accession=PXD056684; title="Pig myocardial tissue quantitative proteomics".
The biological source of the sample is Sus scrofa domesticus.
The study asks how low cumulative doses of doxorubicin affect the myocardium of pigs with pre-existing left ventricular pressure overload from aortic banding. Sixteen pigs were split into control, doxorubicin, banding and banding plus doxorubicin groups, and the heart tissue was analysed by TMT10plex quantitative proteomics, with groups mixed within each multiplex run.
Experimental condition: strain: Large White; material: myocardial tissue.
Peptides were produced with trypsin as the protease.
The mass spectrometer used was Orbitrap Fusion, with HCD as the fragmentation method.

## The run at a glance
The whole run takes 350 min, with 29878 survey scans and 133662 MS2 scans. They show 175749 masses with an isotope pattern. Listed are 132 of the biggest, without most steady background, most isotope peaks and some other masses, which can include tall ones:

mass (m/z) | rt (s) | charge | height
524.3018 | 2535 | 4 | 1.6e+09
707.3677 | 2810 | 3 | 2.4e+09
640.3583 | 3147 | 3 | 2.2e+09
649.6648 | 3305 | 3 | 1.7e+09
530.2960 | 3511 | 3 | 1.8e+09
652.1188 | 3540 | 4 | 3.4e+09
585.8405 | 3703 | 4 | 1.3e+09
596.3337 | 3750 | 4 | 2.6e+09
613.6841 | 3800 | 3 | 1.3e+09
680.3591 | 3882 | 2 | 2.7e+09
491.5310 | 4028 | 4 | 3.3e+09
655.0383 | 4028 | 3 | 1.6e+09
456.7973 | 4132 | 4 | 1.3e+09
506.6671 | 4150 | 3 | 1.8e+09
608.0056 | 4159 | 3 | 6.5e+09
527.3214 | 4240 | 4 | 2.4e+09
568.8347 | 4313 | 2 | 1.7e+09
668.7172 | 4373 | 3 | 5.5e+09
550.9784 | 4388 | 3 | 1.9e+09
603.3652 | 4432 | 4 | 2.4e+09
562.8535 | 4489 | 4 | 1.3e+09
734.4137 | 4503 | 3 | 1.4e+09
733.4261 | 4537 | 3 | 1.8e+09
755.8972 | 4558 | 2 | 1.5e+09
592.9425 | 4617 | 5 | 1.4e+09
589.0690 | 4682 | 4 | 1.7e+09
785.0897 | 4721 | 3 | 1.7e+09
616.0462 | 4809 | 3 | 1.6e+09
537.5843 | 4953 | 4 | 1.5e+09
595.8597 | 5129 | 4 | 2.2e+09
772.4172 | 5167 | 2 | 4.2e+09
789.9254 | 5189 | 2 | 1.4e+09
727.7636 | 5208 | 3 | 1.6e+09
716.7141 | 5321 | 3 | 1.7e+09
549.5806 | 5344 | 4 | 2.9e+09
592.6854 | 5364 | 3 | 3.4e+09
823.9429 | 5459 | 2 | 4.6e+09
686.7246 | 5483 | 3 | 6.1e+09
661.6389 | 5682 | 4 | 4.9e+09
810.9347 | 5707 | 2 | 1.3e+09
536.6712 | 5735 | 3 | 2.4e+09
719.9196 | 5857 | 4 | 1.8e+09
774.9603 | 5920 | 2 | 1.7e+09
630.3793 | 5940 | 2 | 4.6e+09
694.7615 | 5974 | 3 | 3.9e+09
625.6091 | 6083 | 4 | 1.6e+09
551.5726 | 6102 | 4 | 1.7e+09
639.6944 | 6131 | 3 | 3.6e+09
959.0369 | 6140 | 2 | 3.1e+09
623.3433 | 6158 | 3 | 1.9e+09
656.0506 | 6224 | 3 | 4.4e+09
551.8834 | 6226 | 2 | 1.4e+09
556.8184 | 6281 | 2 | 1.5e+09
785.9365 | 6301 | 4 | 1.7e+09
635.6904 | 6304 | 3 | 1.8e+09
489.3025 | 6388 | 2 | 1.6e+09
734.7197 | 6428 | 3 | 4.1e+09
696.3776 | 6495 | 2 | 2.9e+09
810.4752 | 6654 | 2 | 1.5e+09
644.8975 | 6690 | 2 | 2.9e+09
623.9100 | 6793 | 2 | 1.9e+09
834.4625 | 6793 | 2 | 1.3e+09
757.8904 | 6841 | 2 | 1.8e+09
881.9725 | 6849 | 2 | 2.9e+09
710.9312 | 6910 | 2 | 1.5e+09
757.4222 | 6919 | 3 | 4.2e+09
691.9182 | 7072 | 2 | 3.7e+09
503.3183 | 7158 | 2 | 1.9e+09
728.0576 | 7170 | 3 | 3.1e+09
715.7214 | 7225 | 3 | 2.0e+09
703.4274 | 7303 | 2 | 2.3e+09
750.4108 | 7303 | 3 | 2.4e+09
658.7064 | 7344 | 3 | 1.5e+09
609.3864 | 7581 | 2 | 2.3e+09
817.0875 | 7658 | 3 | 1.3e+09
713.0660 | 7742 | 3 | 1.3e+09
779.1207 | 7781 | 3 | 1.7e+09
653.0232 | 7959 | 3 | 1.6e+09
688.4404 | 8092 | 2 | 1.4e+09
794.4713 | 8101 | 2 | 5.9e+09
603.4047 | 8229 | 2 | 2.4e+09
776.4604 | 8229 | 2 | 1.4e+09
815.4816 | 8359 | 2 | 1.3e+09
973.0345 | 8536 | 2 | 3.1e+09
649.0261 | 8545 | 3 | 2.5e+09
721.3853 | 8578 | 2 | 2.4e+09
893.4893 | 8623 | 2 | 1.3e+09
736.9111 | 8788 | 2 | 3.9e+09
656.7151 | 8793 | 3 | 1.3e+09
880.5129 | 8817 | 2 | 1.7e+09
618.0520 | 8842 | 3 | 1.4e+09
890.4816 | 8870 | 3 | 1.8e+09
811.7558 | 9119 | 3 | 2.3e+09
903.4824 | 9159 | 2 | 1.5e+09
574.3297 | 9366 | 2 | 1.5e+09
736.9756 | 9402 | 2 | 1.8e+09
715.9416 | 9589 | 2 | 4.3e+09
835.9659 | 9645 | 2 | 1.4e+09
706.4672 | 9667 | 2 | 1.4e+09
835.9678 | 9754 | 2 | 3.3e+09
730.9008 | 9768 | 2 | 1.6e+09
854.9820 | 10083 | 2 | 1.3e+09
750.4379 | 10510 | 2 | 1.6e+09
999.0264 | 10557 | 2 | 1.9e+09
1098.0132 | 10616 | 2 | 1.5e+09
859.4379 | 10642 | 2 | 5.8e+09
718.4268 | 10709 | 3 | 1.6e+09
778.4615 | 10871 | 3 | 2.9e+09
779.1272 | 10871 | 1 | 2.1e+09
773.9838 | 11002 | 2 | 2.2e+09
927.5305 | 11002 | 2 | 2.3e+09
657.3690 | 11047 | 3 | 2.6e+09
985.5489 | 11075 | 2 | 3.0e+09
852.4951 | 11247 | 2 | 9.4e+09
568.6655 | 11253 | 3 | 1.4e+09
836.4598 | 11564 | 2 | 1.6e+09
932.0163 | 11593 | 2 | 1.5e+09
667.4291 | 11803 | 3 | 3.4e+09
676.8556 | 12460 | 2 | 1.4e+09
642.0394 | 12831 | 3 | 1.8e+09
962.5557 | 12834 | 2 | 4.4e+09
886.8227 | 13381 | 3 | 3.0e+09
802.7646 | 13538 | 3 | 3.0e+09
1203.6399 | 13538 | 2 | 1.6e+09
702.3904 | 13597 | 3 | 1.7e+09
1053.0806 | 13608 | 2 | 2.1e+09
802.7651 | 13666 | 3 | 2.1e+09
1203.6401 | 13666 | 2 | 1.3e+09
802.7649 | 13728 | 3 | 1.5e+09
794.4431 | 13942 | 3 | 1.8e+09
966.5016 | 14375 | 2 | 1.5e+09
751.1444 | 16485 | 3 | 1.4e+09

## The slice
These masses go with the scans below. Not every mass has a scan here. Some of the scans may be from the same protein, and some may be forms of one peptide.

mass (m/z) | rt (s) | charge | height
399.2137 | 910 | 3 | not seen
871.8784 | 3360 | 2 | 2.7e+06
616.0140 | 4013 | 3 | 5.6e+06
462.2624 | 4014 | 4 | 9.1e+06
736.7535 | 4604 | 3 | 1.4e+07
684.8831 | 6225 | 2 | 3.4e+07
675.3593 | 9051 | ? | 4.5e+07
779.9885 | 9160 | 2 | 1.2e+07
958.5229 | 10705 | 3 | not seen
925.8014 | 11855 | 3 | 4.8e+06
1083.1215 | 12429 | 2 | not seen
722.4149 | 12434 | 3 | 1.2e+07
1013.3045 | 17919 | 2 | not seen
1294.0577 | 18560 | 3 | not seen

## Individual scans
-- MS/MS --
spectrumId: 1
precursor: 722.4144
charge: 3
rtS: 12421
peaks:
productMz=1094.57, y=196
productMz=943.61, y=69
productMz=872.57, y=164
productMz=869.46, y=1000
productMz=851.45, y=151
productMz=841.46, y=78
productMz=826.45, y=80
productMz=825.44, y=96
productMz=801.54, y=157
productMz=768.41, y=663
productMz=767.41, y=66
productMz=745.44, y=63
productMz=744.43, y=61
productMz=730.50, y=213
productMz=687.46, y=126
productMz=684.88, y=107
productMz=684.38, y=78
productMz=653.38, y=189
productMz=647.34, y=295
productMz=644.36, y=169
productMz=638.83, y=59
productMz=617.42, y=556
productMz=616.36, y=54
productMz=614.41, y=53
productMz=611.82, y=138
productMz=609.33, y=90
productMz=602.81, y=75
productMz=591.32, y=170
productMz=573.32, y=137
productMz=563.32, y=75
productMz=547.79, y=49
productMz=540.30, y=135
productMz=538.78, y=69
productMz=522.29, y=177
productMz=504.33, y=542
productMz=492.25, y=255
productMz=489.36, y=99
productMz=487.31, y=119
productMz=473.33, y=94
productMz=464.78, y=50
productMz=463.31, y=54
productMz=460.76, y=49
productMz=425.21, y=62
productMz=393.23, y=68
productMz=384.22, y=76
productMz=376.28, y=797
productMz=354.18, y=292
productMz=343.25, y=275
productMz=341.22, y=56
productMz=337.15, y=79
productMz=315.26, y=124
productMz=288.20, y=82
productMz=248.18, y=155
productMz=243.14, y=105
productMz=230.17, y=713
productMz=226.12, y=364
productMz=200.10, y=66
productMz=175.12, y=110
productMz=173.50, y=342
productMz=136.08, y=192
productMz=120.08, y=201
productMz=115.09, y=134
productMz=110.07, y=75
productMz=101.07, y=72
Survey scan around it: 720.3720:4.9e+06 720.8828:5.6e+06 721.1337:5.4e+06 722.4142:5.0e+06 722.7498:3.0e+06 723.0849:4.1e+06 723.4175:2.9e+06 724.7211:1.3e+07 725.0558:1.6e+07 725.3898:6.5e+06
Annotated peaks: 101.07: imm(Q); 120.08: imm(F); 136.08: imm(Y); 200.10: int. QA; 226.12: int. PQ; 230.17: cleaved tag; 354.18: int. PQQ; 376.28: y1; 393.23: b1; 425.21: int. PQQA; 487.31: y2-NH3; 504.33: y2; 522.29: b2-H2O; 540.30: b2; 617.42: y3; 653.38: b3; 730.50: y4; 768.41: b4; 801.54: y5; 841.46: a5; 851.45: b5-H2O; 869.46: b5; 872.57: y6; 943.61: y7; 1094.57: b7
Peptide candidates:
1. (tmt)-YFLDTPQQAAAILQK(tmt): confident
Source protein: Putative hydroxypyruvate isomerase (A0A480VIG6)

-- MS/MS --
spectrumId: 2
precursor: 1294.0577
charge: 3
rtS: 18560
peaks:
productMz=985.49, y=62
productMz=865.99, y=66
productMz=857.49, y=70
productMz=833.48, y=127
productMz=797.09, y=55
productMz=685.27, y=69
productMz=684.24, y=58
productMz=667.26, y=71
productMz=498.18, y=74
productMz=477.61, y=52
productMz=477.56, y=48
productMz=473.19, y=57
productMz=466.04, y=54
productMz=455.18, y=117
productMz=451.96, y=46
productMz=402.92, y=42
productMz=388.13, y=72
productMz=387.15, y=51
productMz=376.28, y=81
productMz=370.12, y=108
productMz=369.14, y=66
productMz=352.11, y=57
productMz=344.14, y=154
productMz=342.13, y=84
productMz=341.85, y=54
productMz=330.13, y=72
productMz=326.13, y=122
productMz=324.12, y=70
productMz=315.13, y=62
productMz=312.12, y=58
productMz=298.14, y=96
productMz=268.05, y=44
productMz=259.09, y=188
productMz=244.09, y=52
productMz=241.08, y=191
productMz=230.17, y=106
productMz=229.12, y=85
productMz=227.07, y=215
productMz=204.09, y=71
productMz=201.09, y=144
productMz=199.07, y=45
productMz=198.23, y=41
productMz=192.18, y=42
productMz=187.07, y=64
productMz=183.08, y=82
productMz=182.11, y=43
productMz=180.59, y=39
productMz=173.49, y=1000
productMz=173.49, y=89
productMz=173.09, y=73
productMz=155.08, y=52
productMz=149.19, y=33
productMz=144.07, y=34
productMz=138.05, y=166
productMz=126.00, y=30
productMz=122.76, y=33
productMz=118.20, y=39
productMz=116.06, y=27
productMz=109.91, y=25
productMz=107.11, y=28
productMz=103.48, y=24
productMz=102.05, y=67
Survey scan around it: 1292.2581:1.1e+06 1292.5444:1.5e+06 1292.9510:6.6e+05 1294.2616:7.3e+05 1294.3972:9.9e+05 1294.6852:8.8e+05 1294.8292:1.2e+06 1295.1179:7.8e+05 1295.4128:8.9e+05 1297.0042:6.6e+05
Annotated peaks: none made
Peptide candidates: no reliable match

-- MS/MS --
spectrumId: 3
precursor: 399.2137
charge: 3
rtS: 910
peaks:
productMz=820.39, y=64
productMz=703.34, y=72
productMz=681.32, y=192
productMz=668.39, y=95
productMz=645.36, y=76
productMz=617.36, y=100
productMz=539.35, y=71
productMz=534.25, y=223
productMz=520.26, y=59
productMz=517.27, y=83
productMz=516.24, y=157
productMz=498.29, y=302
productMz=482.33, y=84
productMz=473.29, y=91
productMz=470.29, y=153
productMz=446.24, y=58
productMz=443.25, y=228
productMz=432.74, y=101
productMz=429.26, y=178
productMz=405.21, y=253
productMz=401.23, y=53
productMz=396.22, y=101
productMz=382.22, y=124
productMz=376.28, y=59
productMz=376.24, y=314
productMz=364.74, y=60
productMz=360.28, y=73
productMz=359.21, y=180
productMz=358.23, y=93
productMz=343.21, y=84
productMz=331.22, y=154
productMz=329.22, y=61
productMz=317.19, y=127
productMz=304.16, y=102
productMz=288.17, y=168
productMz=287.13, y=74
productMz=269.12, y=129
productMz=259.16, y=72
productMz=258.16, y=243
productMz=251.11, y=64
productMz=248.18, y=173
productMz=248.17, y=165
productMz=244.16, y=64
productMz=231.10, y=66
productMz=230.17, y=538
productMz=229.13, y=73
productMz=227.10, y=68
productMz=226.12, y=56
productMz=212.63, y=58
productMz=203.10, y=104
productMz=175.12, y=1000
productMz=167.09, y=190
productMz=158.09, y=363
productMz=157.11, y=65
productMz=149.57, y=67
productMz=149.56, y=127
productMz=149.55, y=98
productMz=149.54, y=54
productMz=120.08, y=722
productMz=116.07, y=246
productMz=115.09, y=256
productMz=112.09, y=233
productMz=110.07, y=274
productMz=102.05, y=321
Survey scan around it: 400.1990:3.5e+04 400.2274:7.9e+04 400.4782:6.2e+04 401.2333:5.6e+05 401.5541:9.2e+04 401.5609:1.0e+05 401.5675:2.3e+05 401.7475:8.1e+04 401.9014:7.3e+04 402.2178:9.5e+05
Annotated peaks: 102.05: imm(E); 112.09: imm(R-NH3); 120.08: imm(F); 157.11: y1-H2O; 158.09: y1-NH3; 175.12: y1; 203.10: int. ET-CO; 230.17: cleaved tag; 231.10: int. ET; 258.16: b2^2+; 287.13: y2-NH3; 304.16: y2; 331.22: a1; 359.21: b1; 396.22: b4^2+; 405.21: y3; 498.29: b2-NH3; 516.24: y4-H2O; 534.25: y4; 645.36: b3-NH3; 681.32: y5; 820.39: y6-NH3
Peptide candidates:
1. (tmt)-ERFETER: confident
Source protein: LIM domain binding 3 (A0A4X1VGZ2)

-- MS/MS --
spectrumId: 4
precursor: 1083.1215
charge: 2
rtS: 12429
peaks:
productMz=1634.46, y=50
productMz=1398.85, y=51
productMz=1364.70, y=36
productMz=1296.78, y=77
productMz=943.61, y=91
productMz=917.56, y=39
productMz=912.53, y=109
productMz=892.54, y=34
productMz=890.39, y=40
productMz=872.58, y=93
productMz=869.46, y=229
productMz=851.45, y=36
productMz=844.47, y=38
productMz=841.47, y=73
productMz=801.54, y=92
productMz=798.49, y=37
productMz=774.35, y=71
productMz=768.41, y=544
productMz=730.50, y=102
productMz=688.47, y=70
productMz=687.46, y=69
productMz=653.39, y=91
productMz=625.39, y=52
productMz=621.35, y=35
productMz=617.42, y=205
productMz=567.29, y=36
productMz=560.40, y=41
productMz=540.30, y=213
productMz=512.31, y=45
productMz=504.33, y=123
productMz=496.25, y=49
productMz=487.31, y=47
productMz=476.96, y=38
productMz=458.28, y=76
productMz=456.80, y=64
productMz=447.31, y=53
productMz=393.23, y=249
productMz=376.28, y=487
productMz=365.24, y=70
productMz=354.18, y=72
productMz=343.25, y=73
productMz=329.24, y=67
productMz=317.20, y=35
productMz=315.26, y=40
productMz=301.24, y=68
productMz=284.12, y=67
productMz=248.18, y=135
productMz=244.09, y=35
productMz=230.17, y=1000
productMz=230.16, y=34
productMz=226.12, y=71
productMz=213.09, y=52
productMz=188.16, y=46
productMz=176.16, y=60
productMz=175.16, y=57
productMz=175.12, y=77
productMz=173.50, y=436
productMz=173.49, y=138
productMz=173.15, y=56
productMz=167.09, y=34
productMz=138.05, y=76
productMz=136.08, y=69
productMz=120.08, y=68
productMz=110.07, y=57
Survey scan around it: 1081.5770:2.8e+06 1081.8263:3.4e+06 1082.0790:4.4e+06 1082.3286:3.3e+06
The same neutral mass as scan 1, in a different charge state and at about the same time. The peaks in common include scan 1's b5, y1, y2, y3, y4, y5, y6 and y7.
Annotated peaks: 120.08: imm(F); 136.08: imm(Y); 226.12: int. PQ; 230.17: cleaved tag; 354.18: int. PQQ; 365.24: a1; 376.28: y1; 393.23: b1; 487.31: y2-NH3; 496.25: int. PQQAA; 504.33: y2; 512.31: a2; 540.30: b2; 567.29: int. PQQAAA; 617.42: y3; 625.39: a3; 653.39: b3; 730.50: y4; 768.41: b4; 801.54: y5; 841.47: a5; 851.45: b5-H2O; 869.46: b5; 872.58: y6; 943.61: y7; 1296.78: y10; 1364.70: b10
Peptide candidates:
1. (tmt)-YFLDTPQQAAAILQK(tmt): confident
Source protein: Putative hydroxypyruvate isomerase (A0A480VIG6)

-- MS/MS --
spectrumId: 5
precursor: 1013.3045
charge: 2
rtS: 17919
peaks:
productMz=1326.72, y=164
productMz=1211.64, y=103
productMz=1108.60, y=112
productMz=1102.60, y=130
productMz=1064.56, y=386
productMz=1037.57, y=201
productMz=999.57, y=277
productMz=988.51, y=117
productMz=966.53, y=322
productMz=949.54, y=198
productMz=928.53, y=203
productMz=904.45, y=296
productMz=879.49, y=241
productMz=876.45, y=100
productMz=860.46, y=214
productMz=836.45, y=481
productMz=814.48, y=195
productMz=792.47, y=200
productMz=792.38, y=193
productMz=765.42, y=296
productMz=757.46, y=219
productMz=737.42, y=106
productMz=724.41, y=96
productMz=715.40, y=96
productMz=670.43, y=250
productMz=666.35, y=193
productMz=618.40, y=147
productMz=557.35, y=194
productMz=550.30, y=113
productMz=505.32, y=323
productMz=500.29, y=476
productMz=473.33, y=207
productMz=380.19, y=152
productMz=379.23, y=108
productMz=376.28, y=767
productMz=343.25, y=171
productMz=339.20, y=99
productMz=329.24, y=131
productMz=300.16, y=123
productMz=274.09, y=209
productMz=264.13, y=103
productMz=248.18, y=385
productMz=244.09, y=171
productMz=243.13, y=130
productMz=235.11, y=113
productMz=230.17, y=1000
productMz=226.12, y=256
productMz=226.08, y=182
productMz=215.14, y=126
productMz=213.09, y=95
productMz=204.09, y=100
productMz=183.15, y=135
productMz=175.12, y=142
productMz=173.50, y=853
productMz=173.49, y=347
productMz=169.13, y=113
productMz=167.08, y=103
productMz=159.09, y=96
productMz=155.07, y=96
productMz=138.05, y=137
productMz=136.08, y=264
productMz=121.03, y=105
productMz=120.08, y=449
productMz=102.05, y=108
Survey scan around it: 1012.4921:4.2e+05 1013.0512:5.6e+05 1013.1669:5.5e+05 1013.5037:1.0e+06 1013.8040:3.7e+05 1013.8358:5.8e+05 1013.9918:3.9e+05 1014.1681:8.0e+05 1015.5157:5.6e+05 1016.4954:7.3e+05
Annotated peaks: none made
Peptide candidates: no confident match
A peptide near this m/z would explain some peaks: (tmt)-VLDLSGNALEALPPGQGLGPAEPPSLPQLQSLNLSGNR/4 at m/z 1013.05, with 175.12: y1; 557.35: b3; 670.43: b4; 757.46: b5; 860.46: y8; 928.53: b7; 999.57: b8; 1326.72: y12

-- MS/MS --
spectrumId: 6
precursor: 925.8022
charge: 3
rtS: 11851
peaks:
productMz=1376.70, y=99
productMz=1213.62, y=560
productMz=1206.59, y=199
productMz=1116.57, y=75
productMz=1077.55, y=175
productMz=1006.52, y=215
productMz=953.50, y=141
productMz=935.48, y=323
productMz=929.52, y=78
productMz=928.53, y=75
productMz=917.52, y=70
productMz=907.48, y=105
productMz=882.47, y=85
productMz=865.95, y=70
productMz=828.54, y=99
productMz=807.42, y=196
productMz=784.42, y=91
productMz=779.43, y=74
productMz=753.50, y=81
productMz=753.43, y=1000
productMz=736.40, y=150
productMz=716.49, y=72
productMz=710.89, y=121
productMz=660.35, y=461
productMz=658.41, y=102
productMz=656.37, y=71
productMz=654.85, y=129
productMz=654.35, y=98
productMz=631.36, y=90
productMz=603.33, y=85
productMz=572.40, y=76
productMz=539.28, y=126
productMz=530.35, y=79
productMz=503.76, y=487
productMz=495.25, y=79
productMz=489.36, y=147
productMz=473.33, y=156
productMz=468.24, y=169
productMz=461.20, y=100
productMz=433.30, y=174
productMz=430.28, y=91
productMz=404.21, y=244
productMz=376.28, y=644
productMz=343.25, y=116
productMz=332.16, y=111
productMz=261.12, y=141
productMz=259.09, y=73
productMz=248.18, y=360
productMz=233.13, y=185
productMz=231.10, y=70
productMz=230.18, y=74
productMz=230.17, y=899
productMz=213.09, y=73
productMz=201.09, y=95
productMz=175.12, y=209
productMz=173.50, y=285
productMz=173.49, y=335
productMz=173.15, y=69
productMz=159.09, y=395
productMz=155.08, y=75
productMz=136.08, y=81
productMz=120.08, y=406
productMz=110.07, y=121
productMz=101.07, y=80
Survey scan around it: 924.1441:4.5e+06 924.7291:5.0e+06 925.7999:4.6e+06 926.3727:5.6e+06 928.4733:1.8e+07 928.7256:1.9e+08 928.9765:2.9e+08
Annotated peaks: 101.07: imm(Q); 120.08: imm(F); 136.08: imm(Y); 159.09: imm(W); 175.12: y1; 201.09: int. AE; 230.17: cleaved tag; 233.13: int. PY-CO; 261.12: int. PY; 332.16: int. PYA; 430.28: y4; 461.20: int. PYAE; 603.33: b5; 656.37: y6; 660.35: b6; 736.40: y7-NH3; 753.43: y7; 779.43: a7; 807.42: b7; 882.47: y8; 907.48: a8; 935.48: b8; 953.50: y9; 1006.52: b9; 1077.55: b10; 1116.57: y10; 1206.59: b11; 1213.62: y11; 1376.70: b13
Peptide candidates:
1. (tmt)-AAGSSGFQAAEIGWPYAEPPEALAR: confident
Source protein: Putative hydroxypyruvate isomerase (A0A480VIG6)

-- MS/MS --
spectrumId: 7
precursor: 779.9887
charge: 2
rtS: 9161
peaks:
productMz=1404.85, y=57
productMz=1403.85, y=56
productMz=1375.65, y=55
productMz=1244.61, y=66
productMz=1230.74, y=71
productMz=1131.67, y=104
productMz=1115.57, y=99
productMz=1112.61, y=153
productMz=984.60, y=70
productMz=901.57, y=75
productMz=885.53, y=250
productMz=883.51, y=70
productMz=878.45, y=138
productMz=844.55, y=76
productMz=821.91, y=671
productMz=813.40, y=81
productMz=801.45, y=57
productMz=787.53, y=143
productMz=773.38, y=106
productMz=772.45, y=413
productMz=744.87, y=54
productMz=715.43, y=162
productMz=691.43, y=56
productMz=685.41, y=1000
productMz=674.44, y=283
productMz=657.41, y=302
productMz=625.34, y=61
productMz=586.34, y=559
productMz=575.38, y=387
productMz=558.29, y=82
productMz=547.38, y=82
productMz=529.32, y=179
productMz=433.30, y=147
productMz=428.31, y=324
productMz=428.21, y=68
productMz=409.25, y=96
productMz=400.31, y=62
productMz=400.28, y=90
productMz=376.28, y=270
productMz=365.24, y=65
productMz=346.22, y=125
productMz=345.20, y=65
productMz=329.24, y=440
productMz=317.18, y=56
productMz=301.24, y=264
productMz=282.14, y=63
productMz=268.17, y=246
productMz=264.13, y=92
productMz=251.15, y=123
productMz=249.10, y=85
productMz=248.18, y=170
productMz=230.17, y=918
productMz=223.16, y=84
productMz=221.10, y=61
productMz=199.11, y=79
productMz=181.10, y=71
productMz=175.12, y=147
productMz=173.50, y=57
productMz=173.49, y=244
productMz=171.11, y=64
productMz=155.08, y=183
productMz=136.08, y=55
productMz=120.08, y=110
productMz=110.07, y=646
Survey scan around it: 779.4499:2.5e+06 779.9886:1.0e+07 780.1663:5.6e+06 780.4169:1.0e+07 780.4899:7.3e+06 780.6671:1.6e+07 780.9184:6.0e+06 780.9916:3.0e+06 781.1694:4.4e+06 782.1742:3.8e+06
Annotated peaks: 120.08: imm(F); 230.17: cleaved tag; 301.24: a1; 329.24: b1; 376.28: y1; 400.31: a2; 428.31: b2; 433.30: y2; 547.38: a3; 575.38: b3; 674.44: b4; 715.43: y6; 772.45: y7; 787.53: b5; 844.55: b6; 885.53: y8; 901.57: b7; 984.60: y9; 1131.67: y10; 1230.74: y11
Peptide candidates:
1. (tmt)-VVFVLGGPGAGK(tmt): confident
Source protein: UMP-CMP kinase (CMPK1, Q29561)

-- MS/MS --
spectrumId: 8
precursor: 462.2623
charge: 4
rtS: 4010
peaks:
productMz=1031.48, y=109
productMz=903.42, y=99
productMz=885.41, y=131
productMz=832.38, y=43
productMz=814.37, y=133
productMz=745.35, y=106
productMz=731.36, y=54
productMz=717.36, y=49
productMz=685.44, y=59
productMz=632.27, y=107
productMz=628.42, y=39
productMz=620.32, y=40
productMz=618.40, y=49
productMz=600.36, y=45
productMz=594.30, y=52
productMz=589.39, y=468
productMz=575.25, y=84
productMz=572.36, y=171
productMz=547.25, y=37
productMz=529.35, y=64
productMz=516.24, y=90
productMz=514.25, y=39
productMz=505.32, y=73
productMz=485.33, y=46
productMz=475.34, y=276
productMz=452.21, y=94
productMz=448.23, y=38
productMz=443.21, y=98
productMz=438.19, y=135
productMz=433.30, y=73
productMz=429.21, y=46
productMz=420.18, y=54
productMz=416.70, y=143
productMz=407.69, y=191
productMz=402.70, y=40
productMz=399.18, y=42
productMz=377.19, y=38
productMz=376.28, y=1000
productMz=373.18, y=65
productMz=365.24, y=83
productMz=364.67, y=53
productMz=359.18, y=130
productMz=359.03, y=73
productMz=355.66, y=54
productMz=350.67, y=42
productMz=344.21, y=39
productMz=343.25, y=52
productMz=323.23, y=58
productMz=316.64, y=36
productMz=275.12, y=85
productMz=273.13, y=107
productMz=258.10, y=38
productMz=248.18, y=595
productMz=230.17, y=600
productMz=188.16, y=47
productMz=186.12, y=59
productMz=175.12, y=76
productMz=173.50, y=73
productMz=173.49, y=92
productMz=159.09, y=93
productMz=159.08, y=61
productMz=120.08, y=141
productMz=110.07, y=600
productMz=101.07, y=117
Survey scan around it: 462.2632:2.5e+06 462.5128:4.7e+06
Annotated peaks: 101.07: imm(Q); 110.07: imm(H); 159.08: int. SA; 159.09: imm(W); 230.17: cleaved tag; 273.13: a2; 275.12: int. HH; 316.64: b5^2+; 364.67: b6-NH3^2+; 373.18: b6^2+; 376.28: y1; 407.69: b7-H2O^2+; 416.70: b7^2+; 420.18: b3-H2O; 438.19: b3; 443.21: b8-H2O^2+; 452.21: b8^2+; 475.34: y2; 516.24: b9^2+; 547.25: a4; 572.36: y3-NH3; 575.25: b4; 589.39: y3; 620.32: b11-H2O^2+; 632.27: b5; 685.44: y4-NH3; 717.36: a6; 745.35: b6; 814.37: b7-H2O; 832.38: b7; 885.41: b8-H2O; 903.42: b8; 1031.48: b9
Peptide candidates:
1. NWHHGLSAQILNVK(tmt): confident
Source protein: LIM domain binding 3 (A0A4X1VGZ2)

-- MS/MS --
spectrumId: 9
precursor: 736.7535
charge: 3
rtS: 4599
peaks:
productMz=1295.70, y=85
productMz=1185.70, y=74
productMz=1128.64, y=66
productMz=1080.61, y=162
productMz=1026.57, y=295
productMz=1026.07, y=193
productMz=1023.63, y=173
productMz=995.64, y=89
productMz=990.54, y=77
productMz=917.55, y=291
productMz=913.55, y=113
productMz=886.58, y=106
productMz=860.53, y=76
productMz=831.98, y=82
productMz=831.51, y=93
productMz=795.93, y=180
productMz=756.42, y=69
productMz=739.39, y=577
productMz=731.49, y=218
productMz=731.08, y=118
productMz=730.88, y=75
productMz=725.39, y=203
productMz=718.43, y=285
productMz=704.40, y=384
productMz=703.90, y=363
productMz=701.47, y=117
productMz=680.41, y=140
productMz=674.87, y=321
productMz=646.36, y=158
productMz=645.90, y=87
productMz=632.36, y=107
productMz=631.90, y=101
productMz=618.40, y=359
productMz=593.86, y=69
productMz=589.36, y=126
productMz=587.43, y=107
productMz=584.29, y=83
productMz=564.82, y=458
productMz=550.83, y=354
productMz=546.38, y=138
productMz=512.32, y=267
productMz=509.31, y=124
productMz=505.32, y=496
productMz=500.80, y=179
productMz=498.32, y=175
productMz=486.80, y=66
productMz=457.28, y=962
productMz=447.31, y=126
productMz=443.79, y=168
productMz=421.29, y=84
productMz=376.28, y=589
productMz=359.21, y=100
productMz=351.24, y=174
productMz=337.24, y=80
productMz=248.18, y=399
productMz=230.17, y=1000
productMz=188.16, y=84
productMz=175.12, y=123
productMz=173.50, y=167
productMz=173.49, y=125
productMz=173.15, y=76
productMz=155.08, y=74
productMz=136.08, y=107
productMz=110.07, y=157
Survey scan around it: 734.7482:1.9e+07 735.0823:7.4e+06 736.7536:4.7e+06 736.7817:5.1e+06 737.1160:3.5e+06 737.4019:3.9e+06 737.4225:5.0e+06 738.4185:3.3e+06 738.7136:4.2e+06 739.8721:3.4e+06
Annotated peaks: 136.08: imm(Y); 230.17: cleaved tag; 351.24: b2^2+; 376.28: y1; 457.28: b4^2+; 500.80: b5^2+; 505.32: y2; 564.82: b6^2+; 587.43: b1; 618.40: y3; 646.36: b7^2+; 674.87: b8^2+; 701.47: b2; 730.88: b9-NH3^2+; 731.08: precursor-NH3^3+; 731.49: y4; 739.39: b9^2+; 795.93: b10^2+; 860.53: y5; 913.55: b4; 917.55: y6; 1080.61: y7; 1128.64: b6; 1295.70: y9
Peptide candidates:
1. (tmt)-K(tmt)NPDSQYGELIEK(tmt): confident
Source protein: UMP-CMP kinase (CMPK1, Q29561)

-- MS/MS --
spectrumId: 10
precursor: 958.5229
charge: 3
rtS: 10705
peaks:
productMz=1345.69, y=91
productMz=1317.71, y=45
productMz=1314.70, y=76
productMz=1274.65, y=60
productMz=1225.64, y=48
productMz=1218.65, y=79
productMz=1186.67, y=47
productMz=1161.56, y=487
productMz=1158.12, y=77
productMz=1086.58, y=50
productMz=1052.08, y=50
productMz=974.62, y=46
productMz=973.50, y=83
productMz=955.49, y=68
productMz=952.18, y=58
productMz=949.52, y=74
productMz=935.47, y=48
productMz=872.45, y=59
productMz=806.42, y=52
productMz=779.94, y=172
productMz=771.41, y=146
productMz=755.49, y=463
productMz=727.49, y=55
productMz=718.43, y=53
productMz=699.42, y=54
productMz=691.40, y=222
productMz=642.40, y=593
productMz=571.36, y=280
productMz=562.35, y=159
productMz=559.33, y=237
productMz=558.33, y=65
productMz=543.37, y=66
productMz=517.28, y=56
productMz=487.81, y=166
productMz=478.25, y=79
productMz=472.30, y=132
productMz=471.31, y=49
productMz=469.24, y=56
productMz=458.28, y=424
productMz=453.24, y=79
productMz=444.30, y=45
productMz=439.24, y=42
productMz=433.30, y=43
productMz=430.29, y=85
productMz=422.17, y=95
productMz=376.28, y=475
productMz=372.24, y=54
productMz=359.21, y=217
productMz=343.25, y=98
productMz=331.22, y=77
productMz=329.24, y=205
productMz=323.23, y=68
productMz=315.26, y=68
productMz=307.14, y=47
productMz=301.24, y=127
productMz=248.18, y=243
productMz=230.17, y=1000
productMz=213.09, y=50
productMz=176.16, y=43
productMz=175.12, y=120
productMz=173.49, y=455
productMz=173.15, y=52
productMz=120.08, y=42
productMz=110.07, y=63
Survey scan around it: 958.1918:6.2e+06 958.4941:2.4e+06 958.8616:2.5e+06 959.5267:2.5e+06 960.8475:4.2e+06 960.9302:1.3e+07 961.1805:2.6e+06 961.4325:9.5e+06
Annotated peaks: 230.17: cleaved tag; 323.23: y3^2+; 331.22: a1; 359.21: b1; 376.28: y1; 444.30: a2; 472.30: b2; 487.81: y6^2+; 559.33: b3; 771.41: b5; 779.94: y11^2+; 872.45: b6; 952.18: precursor-H2O^3+; 955.49: b7-H2O; 973.50: b7; 974.62: y6; 1086.58: b8; 1186.67: y8-NH3; 1314.70: b10
Peptide candidates:
1. (tmt)-EISPDTTLLDLQNNDISELRK(tmt) picked at isotope +1: leaning
2. (tmt)-EISPDTTLLDLQ(deam)NNDISELRK(tmt): doubtful
3. (tmt)-EISPDTTLLDLQN(deam)NDISELRK(tmt): doubtful
Source protein: Biglycan (A0A480XDR9)

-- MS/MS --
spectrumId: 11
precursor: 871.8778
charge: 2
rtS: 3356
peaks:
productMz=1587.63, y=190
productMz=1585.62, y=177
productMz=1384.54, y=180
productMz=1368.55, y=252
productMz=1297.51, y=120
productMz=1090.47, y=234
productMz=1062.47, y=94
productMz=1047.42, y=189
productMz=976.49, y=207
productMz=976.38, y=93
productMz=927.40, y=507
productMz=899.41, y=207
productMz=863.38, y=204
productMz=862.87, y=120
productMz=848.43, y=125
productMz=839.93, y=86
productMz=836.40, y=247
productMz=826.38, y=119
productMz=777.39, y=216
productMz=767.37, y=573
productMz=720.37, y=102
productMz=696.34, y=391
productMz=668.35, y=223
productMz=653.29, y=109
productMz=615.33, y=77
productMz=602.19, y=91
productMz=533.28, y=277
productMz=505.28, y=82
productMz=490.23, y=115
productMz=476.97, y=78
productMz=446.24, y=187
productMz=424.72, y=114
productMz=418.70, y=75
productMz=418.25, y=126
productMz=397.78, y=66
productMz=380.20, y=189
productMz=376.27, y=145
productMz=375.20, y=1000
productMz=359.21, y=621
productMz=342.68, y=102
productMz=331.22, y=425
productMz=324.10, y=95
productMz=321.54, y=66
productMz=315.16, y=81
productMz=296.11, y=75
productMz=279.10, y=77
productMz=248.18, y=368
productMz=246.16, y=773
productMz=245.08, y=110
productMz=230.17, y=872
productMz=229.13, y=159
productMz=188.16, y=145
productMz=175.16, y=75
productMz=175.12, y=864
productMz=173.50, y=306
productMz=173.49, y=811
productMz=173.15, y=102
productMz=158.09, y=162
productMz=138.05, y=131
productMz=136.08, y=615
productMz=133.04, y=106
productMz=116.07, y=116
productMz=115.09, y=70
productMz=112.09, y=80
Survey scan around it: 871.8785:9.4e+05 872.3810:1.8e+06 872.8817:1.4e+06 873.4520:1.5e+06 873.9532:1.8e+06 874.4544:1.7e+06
Annotated peaks: 112.09: imm(R-NH3); 133.04: imm(C(cam)); 136.08: imm(Y); 158.09: y1-NH3; 175.12: y1; 229.13: y2-NH3; 230.17: cleaved tag; 245.08: int. DE; 246.16: y2; 279.10: int. YD; 296.11: int. C(cam)Y-CO; 324.10: int. C(cam)Y; 331.22: a1; 359.21: b1; 375.20: y3; 418.25: a2; 446.24: b2; 490.23: y4; 505.28: a3; 533.28: b3; 602.19: int. C(cam)YYD; 653.29: y5; 668.35: a4; 696.34: b4; 767.37: b5; 862.87: precursor-H2O^2+; 863.38: precursor-H2O^2+ isotope; 899.41: a6; 927.40: b6; 976.38: y7; 1047.42: y8; 1062.47: a7; 1090.47: b7; 1297.51: y10; 1368.55: b9; 1384.54: y11
Peptide candidates:
1. (tmt)-ESSYAC(cam)YYDEAR: confident
Source protein: Legumain (LGMN, A0A0B8RSP0)

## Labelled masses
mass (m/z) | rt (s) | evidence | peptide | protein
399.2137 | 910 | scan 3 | (tmt)-ERFETER | LIM domain binding 3 (A0A4X1VGZ2)
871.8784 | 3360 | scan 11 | (tmt)-ESSYAC(cam)YYDEAR | LGMN
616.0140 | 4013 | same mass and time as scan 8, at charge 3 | NWHHGLSAQILNVK(tmt) | LIM domain binding 3 (A0A4X1VGZ2)
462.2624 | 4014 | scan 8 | NWHHGLSAQILNVK(tmt) | LIM domain binding 3 (A0A4X1VGZ2)
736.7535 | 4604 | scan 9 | (tmt)-K(tmt)NPDSQYGELIEK(tmt) | CMPK1
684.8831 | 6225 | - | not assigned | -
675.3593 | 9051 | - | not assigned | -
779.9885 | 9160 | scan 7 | (tmt)-VVFVLGGPGAGK(tmt) | CMPK1
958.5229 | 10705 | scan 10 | (tmt)-EISPDTTLLDLQNNDISELRK(tmt) picked at isotope +1 (modification uncertain) | Biglycan (A0A480XDR9)
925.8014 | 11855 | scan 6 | (tmt)-AAGSSGFQAAEIGWPYAEPPEALAR | Putative hydroxypyruvate isomerase (A0A480VIG6)
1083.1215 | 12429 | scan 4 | (tmt)-YFLDTPQQAAAILQK(tmt) | Putative hydroxypyruvate isomerase (A0A480VIG6)
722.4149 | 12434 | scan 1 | (tmt)-YFLDTPQQAAAILQK(tmt) | Putative hydroxypyruvate isomerase (A0A480VIG6)
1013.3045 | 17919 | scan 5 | not assigned | -
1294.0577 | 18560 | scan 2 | not assigned | -

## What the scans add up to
- Scans 1, 4 and 6: 2 peptides of Putative hydroxypyruvate isomerase (A0A480VIG6). These scans cover residues 26-50 and 161-175 of its 277 residues.
- Scans 3 and 8: 2 peptides of LIM domain binding 3 (A0A4X1VGZ2). These scans cover residues 436-442 and 452-465 of its 466 residues.
- Scans 7 and 9: 2 peptides of UMP-CMP kinase (CMPK1, Q29561). These scans cover residues 5-16 and 43-55 of its 196 residues.